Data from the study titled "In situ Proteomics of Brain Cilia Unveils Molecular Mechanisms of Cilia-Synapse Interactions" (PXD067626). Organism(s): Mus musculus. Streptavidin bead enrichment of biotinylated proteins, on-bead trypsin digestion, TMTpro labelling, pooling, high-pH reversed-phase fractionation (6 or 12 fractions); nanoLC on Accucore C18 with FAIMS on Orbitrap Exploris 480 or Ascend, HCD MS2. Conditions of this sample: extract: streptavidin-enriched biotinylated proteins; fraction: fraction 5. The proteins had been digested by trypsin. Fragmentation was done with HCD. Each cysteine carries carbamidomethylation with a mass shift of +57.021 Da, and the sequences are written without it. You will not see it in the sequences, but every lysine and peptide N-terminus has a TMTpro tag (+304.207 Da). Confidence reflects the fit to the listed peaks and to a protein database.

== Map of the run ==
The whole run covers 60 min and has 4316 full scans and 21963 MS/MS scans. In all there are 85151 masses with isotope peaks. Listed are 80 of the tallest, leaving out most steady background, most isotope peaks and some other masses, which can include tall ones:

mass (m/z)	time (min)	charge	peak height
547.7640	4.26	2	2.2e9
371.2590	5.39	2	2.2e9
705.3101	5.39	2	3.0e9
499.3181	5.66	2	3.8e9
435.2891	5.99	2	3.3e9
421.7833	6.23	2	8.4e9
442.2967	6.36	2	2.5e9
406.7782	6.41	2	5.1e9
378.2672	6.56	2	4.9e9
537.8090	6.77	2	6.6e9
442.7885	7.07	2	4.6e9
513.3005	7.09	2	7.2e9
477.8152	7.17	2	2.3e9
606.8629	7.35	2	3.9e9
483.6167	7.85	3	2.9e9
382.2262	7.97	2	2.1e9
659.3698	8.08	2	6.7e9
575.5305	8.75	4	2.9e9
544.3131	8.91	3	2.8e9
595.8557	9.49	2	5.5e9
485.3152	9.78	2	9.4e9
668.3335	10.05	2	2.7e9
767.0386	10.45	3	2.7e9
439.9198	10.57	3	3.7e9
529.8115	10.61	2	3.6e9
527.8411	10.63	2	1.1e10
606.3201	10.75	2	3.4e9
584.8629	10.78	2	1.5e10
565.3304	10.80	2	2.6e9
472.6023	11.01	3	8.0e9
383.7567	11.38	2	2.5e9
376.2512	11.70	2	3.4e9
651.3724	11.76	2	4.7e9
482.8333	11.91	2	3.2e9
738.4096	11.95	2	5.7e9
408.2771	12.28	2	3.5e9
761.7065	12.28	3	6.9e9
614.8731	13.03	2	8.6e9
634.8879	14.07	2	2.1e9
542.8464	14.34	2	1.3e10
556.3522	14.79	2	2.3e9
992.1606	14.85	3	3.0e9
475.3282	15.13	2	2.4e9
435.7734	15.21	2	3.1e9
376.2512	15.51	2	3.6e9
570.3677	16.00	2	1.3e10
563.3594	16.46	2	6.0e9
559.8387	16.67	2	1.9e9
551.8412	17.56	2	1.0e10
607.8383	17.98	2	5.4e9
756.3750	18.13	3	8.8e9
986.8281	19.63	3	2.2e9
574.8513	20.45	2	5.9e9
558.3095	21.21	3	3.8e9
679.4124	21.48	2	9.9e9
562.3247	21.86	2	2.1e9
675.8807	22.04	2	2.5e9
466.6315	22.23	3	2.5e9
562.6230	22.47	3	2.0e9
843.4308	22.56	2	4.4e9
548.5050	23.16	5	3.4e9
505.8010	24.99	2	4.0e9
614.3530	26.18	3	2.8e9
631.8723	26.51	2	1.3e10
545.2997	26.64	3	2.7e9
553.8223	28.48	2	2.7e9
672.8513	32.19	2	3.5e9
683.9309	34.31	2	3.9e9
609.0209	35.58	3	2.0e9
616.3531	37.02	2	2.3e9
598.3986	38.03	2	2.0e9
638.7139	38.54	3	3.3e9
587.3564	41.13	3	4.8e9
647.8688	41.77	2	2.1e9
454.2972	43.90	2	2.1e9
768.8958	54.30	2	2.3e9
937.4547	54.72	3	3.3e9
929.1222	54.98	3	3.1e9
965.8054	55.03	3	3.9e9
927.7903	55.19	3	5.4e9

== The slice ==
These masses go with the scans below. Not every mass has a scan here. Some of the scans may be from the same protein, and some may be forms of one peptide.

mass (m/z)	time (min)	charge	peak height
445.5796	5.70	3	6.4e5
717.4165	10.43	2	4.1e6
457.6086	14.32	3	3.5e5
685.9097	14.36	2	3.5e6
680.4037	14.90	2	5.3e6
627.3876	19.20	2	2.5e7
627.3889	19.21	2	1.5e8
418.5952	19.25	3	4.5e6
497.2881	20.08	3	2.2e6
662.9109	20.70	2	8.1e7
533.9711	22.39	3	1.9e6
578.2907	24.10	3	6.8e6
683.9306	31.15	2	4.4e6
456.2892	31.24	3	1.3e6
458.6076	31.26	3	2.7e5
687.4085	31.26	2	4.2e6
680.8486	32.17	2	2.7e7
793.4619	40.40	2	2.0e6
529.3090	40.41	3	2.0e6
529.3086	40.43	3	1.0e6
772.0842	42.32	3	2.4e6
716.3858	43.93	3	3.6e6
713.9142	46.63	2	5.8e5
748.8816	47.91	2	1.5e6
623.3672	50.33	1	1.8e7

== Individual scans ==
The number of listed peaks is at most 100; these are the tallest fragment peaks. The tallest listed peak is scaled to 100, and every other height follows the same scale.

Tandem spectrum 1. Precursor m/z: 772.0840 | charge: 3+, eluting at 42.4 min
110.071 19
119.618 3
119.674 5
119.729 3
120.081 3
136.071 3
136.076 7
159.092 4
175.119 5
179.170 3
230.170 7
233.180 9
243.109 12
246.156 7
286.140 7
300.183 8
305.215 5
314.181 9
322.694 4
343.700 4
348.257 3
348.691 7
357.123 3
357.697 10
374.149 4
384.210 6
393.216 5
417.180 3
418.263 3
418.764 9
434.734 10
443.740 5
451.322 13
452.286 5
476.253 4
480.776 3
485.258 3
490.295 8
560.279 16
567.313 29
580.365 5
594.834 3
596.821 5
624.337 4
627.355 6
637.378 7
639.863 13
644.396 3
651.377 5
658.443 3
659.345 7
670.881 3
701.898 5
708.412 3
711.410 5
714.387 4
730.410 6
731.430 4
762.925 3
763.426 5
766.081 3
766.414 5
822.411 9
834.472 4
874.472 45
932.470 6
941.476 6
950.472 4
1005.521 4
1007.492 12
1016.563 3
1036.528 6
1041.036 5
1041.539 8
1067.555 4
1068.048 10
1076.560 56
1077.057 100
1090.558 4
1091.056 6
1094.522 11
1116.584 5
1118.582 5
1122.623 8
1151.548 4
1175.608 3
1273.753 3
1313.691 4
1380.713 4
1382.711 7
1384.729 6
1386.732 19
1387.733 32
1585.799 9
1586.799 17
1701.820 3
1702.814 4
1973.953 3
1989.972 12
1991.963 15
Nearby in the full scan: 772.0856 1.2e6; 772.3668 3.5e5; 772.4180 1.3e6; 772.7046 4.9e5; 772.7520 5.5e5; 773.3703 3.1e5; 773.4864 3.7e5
Annotation: 120.081 = F immonium; 305.215 = cleaved tag; 451.322 = y1; 452.286 = b1; 567.313 = b2; 580.365 = y2; 596.821 = b8(2+); 624.337 = b3; 639.863 = y8(2+); 766.081 = precursor-18(3+); 766.414 = precursor-17(3+); 834.472 = b5; 874.472 = y13(2+); 932.470 = b14(2+); 1036.528 = b7; 1122.623 = y7; 1175.608 = b8-17
Peptide: FDGPISDRPMSNLEK
Reliability: high
Source protein: Unconventional myosin-VIIb (Myo7b, Q99MZ6)

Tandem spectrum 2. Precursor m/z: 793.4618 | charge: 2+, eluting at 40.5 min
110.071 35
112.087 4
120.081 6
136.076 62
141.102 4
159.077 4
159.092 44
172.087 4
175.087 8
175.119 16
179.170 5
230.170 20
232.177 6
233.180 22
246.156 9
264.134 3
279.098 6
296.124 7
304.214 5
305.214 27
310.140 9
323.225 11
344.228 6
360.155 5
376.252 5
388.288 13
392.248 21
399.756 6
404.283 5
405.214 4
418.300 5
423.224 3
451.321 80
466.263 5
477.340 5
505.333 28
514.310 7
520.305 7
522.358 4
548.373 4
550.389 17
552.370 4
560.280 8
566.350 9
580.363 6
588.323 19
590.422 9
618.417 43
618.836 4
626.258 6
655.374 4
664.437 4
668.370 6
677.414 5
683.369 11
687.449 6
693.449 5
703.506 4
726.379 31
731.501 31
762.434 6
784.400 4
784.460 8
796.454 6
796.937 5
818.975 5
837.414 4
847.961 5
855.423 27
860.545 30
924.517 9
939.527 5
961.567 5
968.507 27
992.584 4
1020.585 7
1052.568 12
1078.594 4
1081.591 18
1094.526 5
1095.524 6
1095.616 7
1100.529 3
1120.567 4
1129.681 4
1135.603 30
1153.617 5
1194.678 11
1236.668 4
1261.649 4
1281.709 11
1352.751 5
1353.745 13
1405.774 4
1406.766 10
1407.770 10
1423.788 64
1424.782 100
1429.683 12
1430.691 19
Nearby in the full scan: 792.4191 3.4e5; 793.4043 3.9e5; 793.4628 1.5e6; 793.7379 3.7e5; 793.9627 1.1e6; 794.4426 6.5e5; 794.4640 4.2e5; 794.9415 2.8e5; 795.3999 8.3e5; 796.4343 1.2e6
Annotation: 305.214 = cleaved tag; 392.248 = b1; 451.321 = y1; 477.340 = a2; 505.333 = b2; 566.350 = y2; 590.422 = a3; 618.417 = b3; 703.506 = a4; 726.379 = y3; 731.501 = b4; 784.460 = precursor-18(2+); 837.414 = y4-18; 855.423 = y4; 860.545 = b5; 968.507 = y5; 992.584 = a6; 1020.585 = b6; 1081.591 = y6; 1135.603 = b7; 1194.678 = y7
Peptide: SLLLECDK
Reliability: very high
Source protein: Unconventional myosin-VIIb (Myo7b, Q99MZ6)

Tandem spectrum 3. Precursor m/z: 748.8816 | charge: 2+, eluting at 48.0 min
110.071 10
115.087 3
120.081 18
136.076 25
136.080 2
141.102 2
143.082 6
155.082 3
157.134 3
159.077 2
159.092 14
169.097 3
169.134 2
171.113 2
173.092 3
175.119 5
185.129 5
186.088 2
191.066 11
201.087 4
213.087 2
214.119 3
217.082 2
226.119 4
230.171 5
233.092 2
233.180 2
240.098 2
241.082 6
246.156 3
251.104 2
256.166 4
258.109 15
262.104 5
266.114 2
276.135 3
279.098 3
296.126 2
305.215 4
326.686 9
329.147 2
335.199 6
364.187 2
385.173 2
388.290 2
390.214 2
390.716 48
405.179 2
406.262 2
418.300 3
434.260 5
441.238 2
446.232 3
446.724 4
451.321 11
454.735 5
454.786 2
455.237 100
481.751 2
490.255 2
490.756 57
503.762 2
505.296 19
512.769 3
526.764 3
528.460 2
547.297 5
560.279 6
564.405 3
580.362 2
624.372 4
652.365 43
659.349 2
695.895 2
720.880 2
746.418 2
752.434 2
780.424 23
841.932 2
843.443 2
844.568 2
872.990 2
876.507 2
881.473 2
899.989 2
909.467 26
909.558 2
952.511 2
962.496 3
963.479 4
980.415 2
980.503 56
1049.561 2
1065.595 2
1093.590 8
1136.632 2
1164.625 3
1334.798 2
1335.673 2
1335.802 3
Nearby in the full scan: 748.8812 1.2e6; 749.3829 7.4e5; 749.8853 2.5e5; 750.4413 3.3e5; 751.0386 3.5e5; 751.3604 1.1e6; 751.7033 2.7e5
Annotation: 120.081 = F immonium; 191.066 = y2; 214.119 = internal-AAA; 256.166 = internal-ALA; 262.104 = y3; 305.215 = cleaved tag; 329.147 = internal-QEA; 405.179 = internal-FQE; 406.262 = a1; 434.260 = b1; 505.296 = b2; 624.372 = a3; 652.365 = b3; 752.434 = a4; 780.424 = b4; 881.473 = a5; 909.467 = b5; 952.511 = a6; 962.496 = b6-18; 963.479 = b6-17; 980.503 = b6; 1065.595 = a7; 1093.590 = b7; 1136.632 = a8; 1164.625 = b8
Peptide: EAFQEALAAAGD
Reliability: very high
Source protein: Thioredoxin (Txn, P10639)

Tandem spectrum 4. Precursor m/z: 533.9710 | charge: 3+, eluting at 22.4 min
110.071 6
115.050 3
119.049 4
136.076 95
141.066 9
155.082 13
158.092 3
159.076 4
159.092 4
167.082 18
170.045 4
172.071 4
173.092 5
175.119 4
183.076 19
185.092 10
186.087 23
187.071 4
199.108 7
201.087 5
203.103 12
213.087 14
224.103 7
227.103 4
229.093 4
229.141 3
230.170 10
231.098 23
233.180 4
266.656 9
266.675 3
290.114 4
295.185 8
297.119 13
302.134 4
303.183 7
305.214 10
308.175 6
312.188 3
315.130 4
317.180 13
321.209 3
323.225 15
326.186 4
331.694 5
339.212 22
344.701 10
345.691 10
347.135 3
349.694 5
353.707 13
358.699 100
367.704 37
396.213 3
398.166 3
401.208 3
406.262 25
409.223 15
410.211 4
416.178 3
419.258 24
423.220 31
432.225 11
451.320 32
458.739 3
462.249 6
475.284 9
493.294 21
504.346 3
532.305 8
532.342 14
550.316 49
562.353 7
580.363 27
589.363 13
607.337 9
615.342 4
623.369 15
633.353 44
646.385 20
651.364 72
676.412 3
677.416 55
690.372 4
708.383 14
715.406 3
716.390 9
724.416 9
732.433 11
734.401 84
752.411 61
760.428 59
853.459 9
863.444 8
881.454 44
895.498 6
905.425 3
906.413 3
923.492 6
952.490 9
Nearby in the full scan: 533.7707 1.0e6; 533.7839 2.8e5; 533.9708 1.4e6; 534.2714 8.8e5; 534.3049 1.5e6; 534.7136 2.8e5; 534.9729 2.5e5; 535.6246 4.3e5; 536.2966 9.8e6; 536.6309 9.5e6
Annotation: 136.076 = Y immonium; 229.093 = internal-GGN; 305.214 = cleaved tag; 339.212 = y3(2+); 419.258 = b1; 451.320 = y1; 504.346 = a2; 532.342 = b2; 562.353 = y2-18; 580.363 = y2; 589.363 = b3; 646.385 = b4; 677.416 = y3; 732.433 = a5; 760.428 = b5; 895.498 = a6; 923.492 = b6
Peptide: NLGGNYPEK
Reliability: very high
Source protein: E3 ubiquitin-protein ligase RBBP6 (Rbbp6, P97868)

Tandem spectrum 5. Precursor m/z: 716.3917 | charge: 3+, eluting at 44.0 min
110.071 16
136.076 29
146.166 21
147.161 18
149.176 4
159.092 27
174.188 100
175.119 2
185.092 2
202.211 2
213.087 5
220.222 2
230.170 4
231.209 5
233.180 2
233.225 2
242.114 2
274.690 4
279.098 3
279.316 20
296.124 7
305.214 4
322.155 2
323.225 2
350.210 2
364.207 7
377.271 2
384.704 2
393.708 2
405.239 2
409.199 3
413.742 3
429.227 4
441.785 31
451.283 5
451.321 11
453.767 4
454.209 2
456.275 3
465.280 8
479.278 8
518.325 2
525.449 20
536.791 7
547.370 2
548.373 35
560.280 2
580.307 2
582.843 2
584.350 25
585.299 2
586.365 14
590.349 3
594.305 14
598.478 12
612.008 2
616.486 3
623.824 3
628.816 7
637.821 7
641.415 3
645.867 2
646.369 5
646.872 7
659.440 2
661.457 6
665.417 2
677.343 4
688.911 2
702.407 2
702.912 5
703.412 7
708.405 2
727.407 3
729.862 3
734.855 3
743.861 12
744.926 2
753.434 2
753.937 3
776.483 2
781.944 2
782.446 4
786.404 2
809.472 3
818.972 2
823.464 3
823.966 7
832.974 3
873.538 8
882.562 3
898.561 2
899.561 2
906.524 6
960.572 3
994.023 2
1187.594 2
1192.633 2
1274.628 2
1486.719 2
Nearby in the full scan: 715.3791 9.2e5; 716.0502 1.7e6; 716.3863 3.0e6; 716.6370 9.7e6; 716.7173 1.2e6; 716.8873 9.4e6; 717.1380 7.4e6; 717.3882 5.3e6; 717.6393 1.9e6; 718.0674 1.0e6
Annotation: 110.071 = H immonium; 159.092 = W immonium; 305.214 = cleaved tag; 364.207 = b4(2+); 405.239 = y5(2+); 413.742 = b5(2+); 451.321 = y1; 453.767 = y6(2+); 590.349 = b3; 727.407 = b4; 809.472 = y5; 906.524 = y6
Peptide: LGDHVWLDPPSSSK as its M+1 isotope
Reliability: very low
Source protein: Unconventional myosin-VIIb (Myo7b, Q99MZ6), if the peptide is right

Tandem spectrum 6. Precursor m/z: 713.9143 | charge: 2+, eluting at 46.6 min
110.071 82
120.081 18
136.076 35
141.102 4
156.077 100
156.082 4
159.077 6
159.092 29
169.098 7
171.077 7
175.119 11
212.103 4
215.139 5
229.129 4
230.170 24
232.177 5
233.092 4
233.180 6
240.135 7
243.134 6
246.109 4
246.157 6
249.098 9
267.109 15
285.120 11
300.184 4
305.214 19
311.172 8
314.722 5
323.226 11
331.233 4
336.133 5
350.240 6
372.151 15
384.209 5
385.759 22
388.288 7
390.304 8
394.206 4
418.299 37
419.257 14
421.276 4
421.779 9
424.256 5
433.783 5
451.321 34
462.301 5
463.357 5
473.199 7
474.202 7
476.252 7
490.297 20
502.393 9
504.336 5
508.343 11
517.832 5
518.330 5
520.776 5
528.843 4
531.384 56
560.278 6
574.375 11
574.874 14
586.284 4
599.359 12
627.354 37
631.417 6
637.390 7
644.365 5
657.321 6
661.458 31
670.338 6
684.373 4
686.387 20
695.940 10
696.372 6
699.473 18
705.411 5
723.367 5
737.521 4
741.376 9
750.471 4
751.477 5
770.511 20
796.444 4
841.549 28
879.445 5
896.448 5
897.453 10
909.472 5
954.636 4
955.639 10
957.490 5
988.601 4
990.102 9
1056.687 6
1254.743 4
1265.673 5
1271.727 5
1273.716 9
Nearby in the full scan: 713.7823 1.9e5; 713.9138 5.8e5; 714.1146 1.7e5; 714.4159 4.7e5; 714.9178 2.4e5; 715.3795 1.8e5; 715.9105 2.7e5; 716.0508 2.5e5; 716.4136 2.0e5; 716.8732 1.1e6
Annotation: 110.071 = H immonium; 156.077 = y1; 240.135 = internal-PAA; 267.109 = y2-18; 285.120 = y2; 305.214 = cleaved tag; 311.172 = internal-PAAA; 372.151 = y3; 390.304 = a1; 418.299 = b1; 424.256 = internal-PAAAL; 473.199 = y4; 531.384 = b2; 586.284 = y5; 657.321 = y6; 699.473 = b4; 770.511 = b5; 841.549 = b6; 896.448 = y9; 954.636 = b7
Peptide: LLPAAALTSEH
Reliability: very high
Source protein: E3 ubiquitin-protein ligase RBBP6 (Rbbp6, P97868)

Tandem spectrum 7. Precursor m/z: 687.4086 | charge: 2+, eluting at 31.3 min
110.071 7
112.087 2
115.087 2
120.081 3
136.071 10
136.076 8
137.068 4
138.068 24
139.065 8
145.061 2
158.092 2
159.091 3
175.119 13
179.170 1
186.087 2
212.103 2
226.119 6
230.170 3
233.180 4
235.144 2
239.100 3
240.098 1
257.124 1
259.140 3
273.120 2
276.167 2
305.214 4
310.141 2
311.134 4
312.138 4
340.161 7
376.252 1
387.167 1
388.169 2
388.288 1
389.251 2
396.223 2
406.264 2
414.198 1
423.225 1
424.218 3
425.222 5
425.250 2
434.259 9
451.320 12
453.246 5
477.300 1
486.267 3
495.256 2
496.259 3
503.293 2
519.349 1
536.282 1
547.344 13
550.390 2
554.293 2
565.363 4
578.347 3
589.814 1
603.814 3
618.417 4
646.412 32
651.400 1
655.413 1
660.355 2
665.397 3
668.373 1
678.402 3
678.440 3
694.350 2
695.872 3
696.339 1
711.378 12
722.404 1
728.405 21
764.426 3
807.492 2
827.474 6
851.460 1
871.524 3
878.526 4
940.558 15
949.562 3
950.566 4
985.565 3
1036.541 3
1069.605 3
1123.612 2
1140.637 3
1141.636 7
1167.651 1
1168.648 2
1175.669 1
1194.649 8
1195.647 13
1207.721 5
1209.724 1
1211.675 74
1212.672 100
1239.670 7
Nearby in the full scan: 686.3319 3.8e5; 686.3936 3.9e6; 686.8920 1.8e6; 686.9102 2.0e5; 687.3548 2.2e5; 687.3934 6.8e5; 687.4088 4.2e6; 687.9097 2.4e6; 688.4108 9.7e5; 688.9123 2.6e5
Annotation: 112.087 = R-17 immonium; 158.092 = y1-17; 175.119 = y1; 259.140 = y2-17; 276.167 = y2; 305.214 = cleaved tag; 340.161 = internal-PQN; 389.251 = y3; 406.264 = a1; 434.259 = b1; 453.246 = internal-PQNL; 486.267 = y4-17; 503.293 = y4; 519.349 = a2; 547.344 = b2; 554.293 = internal-PQNLT; 618.417 = a3; 646.412 = b3; 678.402 = precursor-18(2+); 711.378 = y6-17; 728.405 = y6; 827.474 = y7; 871.524 = b5; 940.558 = y8; 985.565 = b6
Peptide: ELVPQNLTR
Reliability: very high
Source protein: Unconventional myosin-VIIb (Myo7b, Q99MZ6)

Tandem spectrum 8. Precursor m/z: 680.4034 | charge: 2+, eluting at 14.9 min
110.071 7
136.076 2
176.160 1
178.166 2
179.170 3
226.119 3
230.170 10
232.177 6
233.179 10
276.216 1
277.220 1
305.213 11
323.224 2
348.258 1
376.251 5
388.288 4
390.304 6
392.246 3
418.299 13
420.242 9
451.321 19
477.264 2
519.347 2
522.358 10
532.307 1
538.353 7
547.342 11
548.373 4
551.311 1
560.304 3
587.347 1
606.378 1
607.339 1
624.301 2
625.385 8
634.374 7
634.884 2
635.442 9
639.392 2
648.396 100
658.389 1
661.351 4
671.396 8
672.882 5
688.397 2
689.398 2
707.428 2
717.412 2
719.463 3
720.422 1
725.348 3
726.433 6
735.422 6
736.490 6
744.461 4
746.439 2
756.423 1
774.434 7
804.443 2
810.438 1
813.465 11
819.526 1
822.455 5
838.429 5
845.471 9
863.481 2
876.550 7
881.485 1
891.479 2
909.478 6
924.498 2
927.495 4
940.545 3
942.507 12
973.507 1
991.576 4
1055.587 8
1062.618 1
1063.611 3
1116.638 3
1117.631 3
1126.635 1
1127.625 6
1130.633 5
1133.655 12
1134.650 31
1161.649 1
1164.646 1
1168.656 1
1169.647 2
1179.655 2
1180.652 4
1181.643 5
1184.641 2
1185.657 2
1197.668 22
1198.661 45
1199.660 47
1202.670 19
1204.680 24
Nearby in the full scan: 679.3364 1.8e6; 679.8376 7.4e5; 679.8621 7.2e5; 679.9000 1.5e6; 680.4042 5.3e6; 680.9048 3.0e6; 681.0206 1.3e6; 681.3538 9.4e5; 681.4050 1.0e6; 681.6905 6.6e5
Annotation: 305.213 = cleaved tag; 390.304 = a1; 418.299 = b1; 451.321 = y1; 519.347 = a2; 538.353 = y2; 547.342 = b2; 606.378 = a3; 625.385 = y3; 634.374 = b3; 671.396 = precursor-18(2+); 707.428 = a4; 717.412 = b4-18; 726.433 = y4; 735.422 = b4; 804.443 = b5-18; 813.465 = y5; 822.455 = b5; 881.485 = a6; 891.479 = b6-18; 909.478 = b6; 924.498 = y6-18; 942.507 = y6
Peptide: LESTSSK
Reliability: very high
Source protein: E3 ubiquitin-protein ligase RBBP6 (Rbbp6, P97868)

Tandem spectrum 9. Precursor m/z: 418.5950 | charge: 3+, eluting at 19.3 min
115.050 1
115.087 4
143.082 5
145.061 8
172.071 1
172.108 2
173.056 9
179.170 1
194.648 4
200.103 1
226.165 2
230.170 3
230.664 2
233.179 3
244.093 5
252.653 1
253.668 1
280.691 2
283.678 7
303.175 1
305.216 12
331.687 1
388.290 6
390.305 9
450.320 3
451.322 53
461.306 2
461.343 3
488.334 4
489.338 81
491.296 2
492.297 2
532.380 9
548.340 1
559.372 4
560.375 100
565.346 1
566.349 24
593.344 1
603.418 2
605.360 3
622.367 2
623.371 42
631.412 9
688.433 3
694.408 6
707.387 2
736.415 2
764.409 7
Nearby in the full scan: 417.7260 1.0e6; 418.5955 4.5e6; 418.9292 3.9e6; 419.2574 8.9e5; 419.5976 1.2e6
Annotation: 115.087 = internal-AA-28; 143.082 = internal-AA; 145.061 = internal-GD-28; 173.056 = internal-GD; 200.103 = internal-AAG; 226.165 = y1(2+); 244.093 = internal-AGD; 283.678 = y2(2+); 305.216 = cleaved tag; 390.305 = a1; 451.322 = y1; 461.343 = a2; 489.338 = b2; 532.380 = a3; 548.340 = y2-18; 560.375 = b3; 566.349 = y2; 603.418 = a4; 605.360 = y3-18; 623.371 = y3; 631.412 = b4; 688.433 = b5; 694.408 = y4
Peptide: LAAAGDK
Reliability: very high
Source protein: Thioredoxin (Txn, P10639)

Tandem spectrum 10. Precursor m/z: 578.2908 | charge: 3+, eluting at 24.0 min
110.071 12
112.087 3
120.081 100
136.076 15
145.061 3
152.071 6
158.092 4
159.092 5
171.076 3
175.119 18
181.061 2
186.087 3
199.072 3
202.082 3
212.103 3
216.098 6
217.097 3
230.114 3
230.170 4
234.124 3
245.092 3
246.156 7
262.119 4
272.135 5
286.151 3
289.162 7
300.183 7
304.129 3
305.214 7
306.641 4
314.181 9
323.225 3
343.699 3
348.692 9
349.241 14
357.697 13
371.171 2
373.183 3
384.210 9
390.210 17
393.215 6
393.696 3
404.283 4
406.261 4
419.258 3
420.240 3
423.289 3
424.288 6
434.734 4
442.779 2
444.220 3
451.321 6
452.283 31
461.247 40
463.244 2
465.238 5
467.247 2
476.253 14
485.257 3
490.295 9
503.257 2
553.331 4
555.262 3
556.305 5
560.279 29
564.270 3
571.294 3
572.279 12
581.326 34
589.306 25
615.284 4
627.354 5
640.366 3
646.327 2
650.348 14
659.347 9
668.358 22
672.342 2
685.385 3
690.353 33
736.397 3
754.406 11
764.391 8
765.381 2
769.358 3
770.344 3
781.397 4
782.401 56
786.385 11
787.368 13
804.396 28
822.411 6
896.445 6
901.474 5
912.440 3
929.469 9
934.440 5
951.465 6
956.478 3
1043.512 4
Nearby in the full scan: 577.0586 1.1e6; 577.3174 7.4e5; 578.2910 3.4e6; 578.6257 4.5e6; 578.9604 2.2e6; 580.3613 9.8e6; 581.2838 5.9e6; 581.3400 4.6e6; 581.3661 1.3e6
Annotation: 112.087 = R-17 immonium; 120.081 = F immonium; 158.092 = y1-17; 175.119 = y1; 202.082 = internal-SN; 212.103 = internal-TQ-18; 216.098 = internal-NT; 230.114 = internal-TQ; 234.124 = internal-NF-28; 262.119 = internal-NF; 272.135 = y2-17; 286.151 = y5-18(2+); 289.162 = y2; 305.214 = cleaved tag; 373.183 = y3-17; 390.210 = y3; 393.696 = y7-18(2+); 424.288 = a1; 444.220 = y4-17; 452.283 = b1; 461.247 = y4; 553.331 = a2; 571.294 = y5-18; 581.326 = b2; 589.306 = y5; 640.366 = a3; 650.348 = b3-18; 668.358 = b3; 672.342 = y6-18; 690.353 = y6; 754.406 = a4; 764.391 = b4-18; 765.381 = b4-17; 782.401 = b4; 786.385 = y7-18; 787.368 = y7-17; 804.396 = y7; 901.474 = a5; 912.440 = b5-17; 929.469 = b5; 934.440 = y8-17; 951.465 = y8; 1043.512 = b6
Peptide: FESNFNTQATNR
Reliability: very high
Source protein: Lysozyme C (LYZ, P00698, Gallus gallus), a common contaminant

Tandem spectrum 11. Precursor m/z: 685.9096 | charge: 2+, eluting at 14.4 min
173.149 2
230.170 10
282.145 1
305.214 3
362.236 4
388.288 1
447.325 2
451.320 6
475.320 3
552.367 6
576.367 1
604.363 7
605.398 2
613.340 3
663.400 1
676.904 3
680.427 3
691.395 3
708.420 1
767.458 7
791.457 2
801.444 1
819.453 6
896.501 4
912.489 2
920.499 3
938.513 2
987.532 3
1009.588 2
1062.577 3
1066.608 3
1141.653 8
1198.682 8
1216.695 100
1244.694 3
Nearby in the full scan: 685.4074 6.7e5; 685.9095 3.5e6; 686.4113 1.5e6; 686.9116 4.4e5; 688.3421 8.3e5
Annotation: 305.214 = cleaved tag; 447.325 = a2; 451.320 = y1; 475.320 = b2; 552.367 = y2; 576.367 = a3; 604.363 = b3; 605.398 = y3-18; 663.400 = y4-17; 676.904 = precursor-18(2+); 680.427 = y4; 691.395 = b4; 767.458 = y5; 791.457 = a6; 801.444 = b6-18; 819.453 = b6; 896.501 = y6; 920.499 = b7
Peptide: VAESGATK
Reliability: very high
Source protein: Sphingosine 1-phosphate receptor 4 (S1pr4, Q9Z0L1)

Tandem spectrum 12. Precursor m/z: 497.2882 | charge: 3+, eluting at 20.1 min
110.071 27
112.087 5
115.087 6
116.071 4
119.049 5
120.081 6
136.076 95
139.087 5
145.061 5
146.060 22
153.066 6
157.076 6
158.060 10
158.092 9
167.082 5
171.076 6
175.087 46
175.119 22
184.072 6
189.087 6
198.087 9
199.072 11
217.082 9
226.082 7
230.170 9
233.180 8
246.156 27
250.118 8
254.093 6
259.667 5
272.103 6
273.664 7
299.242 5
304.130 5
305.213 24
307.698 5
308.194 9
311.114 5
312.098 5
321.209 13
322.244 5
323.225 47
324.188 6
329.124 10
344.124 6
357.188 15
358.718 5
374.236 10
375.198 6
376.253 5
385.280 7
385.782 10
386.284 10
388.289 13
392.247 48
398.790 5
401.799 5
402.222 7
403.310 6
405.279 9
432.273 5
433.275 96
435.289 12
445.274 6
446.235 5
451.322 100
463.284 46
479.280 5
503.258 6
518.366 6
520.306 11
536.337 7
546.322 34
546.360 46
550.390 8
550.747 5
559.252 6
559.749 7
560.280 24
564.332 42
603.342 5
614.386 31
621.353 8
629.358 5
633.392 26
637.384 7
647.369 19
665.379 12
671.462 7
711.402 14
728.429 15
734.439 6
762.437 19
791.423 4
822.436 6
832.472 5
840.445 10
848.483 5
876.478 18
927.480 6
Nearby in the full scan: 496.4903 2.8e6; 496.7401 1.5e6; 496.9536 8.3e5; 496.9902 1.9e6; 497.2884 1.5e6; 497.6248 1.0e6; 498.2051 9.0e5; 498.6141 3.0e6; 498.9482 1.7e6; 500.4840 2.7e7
Annotation: 136.076 = Y immonium; 305.213 = cleaved tag; 307.698 = y2(2+); 405.279 = a1; 433.275 = b1; 451.322 = y1; 518.366 = a2; 546.360 = b2; 614.386 = y2; 633.392 = b3; 711.402 = y3-17; 728.429 = y3; 734.439 = a4; 762.437 = b4; 840.445 = y4-17; 848.483 = a5; 876.478 = b5; 927.480 = y5-17
Peptide: QLSENYK
Reliability: very high
Source protein: Unconventional myosin-VIIb (Myo7b, Q99MZ6)

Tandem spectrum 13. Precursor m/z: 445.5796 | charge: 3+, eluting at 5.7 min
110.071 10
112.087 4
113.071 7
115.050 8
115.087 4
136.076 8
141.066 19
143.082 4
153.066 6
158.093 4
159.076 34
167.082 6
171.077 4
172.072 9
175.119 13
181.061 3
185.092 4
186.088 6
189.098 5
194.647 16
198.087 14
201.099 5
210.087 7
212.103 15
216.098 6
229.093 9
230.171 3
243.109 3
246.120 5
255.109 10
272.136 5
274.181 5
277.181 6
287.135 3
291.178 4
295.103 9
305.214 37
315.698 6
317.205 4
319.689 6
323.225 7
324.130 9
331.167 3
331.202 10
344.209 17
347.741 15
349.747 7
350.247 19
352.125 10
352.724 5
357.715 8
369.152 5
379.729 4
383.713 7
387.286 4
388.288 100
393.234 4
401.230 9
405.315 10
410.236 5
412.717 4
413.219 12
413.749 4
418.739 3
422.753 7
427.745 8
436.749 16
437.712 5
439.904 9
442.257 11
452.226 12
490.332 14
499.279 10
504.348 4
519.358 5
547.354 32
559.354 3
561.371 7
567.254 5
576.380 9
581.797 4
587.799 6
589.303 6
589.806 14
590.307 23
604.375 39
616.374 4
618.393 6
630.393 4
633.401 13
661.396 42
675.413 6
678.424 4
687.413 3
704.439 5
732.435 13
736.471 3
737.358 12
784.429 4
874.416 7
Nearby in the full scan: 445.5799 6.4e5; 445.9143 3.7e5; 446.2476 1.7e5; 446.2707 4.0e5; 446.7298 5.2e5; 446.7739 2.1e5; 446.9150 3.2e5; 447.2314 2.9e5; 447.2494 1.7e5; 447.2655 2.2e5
Annotation: 110.071 = H immonium; 112.087 = R-17 immonium; 136.076 = Y immonium; 158.093 = y1-17; 175.119 = y1; 291.178 = b2-17(2+); 305.214 = cleaved tag; 319.689 = b3-17(2+); 437.712 = y7(2+); 439.904 = precursor-17(3+); 442.257 = b5(2+); 452.226 = y3; 499.279 = b6(2+); 567.254 = y4; 737.358 = y6; 874.416 = y7
Peptide: RHGLDNYR
Reliability: high
Source protein: Lysozyme C (LYZ, P00698, Gallus gallus), a common contaminant

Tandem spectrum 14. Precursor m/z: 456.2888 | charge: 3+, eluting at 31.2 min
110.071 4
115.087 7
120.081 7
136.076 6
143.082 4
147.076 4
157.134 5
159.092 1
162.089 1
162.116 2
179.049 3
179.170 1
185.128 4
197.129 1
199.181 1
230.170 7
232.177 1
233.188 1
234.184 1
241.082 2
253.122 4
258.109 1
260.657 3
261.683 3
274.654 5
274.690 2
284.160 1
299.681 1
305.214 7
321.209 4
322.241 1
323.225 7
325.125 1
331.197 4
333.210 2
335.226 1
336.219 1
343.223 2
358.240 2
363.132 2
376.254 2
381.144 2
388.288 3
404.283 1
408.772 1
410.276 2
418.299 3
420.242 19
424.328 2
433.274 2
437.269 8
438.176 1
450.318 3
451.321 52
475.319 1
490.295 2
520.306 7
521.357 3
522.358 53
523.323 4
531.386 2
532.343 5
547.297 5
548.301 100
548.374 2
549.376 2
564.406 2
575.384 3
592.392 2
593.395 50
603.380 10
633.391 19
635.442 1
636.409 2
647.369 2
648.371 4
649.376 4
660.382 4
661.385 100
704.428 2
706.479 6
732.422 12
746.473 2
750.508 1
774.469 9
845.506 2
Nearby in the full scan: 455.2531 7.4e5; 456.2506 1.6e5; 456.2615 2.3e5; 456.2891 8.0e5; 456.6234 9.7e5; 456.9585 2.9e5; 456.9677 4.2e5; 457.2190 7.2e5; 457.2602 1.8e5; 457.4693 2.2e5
Annotation: 115.087 = internal-AA-28; 143.082 = internal-AA; 157.134 = internal-LA-28; 185.128 = internal-LA; 261.683 = y2(2+); 305.214 = cleaved tag; 420.242 = b1; 451.321 = y1; 520.306 = a2; 522.358 = y2; 548.301 = b2; 575.384 = y3-18; 593.395 = y3; 633.391 = a3; 661.385 = b3; 706.479 = y4; 746.473 = a4; 774.469 = b4; 845.506 = b5
Peptide: DQLLAAK
Reliability: very high
Source protein: Spectrin alpha chain, non-erythrocytic 1 (Sptan1, P16546)

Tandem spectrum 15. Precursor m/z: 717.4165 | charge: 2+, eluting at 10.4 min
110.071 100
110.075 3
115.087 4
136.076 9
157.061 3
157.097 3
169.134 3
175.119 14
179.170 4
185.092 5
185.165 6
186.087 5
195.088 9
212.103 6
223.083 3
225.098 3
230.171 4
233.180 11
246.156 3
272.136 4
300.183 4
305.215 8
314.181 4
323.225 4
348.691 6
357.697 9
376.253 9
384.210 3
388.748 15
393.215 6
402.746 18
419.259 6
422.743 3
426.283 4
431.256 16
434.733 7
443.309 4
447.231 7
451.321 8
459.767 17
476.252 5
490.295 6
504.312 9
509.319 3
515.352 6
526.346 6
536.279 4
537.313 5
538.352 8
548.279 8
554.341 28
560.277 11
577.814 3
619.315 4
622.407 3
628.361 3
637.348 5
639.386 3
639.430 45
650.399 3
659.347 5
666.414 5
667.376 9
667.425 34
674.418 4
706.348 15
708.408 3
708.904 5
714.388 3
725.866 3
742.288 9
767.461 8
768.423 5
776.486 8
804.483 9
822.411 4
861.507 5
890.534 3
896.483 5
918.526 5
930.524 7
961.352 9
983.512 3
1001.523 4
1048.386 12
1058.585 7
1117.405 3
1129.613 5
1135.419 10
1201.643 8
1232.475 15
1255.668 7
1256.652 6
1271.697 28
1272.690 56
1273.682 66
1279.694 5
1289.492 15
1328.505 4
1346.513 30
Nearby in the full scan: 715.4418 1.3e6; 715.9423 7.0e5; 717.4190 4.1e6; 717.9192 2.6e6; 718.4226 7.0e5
Annotation: 136.076 = Y immonium; 305.215 = cleaved tag; 376.253 = b1; 451.321 = y1; 504.312 = b2; 538.352 = y2; 639.386 = a3; 666.414 = y3; 667.376 = b3; 708.408 = precursor-18(2+); 708.904 = precursor-17(2+); 767.461 = y4; 768.423 = b4; 896.483 = b5; 930.524 = y5; 983.512 = b6; 1058.585 = y6
Peptide: AQYTQSK
Reliability: high
Source protein: Unconventional myosin-VIIb (Myo7b, Q99MZ6)

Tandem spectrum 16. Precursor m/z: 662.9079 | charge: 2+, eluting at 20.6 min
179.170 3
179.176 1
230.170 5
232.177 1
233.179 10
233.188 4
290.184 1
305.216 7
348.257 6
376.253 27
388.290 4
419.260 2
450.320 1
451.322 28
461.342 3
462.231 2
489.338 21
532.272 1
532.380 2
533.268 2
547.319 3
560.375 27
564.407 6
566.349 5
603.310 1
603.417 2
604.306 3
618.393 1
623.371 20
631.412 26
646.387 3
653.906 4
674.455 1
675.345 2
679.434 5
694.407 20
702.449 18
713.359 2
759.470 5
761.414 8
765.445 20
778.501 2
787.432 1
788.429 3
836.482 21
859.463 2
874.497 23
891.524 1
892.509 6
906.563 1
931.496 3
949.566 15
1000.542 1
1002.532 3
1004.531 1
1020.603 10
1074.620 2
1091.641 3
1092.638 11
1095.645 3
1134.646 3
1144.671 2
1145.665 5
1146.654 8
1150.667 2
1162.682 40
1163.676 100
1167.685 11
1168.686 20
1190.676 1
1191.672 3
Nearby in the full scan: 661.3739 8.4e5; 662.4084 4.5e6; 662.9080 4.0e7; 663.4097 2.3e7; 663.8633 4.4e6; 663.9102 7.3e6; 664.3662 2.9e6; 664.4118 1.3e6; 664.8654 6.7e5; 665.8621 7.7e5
Compared with scan 9, the neutral mass is about 71.04 Da heavier. Shared peaks include that scan's y1, y2, y3 and y4. Moved by the same mass: scan 9's b2 to 560.375 (b3 here), b3 to 631.412 (b4 here), b4 to 702.449 (b5 here), b5 to 759.470 (b6 here).
Annotation: 305.216 = cleaved tag; 348.257 = a1; 376.253 = b1; 451.322 = y1; 461.342 = a2; 489.338 = b2; 532.380 = a3; 560.375 = b3; 566.349 = y2; 603.417 = a4; 623.371 = y3; 631.412 = b4; 653.906 = precursor-18(2+); 674.455 = a5; 694.407 = y4; 702.449 = b5; 759.470 = b6; 765.445 = y5; 836.482 = y6; 874.497 = b7; 949.566 = y7
Peptide: ALAAAGDK
Reliability: very high
Source protein: Thioredoxin (Txn, P10639)

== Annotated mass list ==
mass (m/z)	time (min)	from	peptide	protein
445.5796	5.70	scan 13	RHGLDNYR	LYZ of Gallus gallus, a contaminant
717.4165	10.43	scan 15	AQYTQSK	Myo7b
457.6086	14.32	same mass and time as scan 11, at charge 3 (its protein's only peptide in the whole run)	VAESGATK	S1pr4 (rests on one peptide)
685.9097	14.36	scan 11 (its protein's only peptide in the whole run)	VAESGATK	S1pr4 (rests on one peptide)
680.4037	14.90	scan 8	LESTSSK	Rbbp6
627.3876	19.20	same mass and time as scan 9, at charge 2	LAAAGDK	Txn
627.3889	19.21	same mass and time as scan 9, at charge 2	LAAAGDK	Txn
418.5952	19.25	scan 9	LAAAGDK	Txn
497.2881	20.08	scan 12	QLSENYK	Myo7b
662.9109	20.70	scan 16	ALAAAGDK	Txn
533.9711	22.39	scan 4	NLGGNYPEK	Rbbp6
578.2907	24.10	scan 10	FESNFNTQATNR	LYZ of Gallus gallus, a contaminant
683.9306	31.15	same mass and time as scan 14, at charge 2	DQLLAAK	Sptan1
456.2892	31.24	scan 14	DQLLAAK	Sptan1
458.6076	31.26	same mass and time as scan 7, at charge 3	ELVPQNLTR	Myo7b
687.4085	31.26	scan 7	ELVPQNLTR	Myo7b
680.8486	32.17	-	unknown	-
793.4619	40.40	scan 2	SLLLECDK	Myo7b
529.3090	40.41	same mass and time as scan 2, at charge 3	SLLLECDK	Myo7b
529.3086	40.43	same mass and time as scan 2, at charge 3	SLLLECDK	Myo7b
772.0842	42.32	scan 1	FDGPISDRPMSNLEK	Myo7b
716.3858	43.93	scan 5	LGDHVWLDPPSSSK as its M+1 isotope (only a guess)	Myo7b, if the peptide is right
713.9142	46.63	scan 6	LLPAAALTSEH	Rbbp6
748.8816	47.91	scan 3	EAFQEALAAAGD	Txn
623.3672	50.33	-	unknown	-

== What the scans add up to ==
- Scans 1, 2, 7, 12 and 15: 5 peptides of Unconventional myosin-VIIb (Myo7b, Q99MZ6). These scans cover residues 1075-1089, 1114-1120, 1377-1383, 1956-1964 and 1974-1981 of its 2113 residues. Scan 5 may belong here too.
- Scans 3, 9 and 16: 3 peptides of Thioredoxin (Txn, P10639). These scans cover residues 9-21 of its 105 residues.
- Scans 4, 6 and 8: 3 peptides of E3 ubiquitin-protein ligase RBBP6 (Rbbp6, P97868). These scans cover residues 437-447, 894-902 and 1236-1242 of its 1790 residues.
- Scans 10 and 13: 2 peptides of Lysozyme C (LYZ, P00698, Gallus gallus), a common contaminant. These scans cover residues 32-39 and 52-63 of its 147 residues.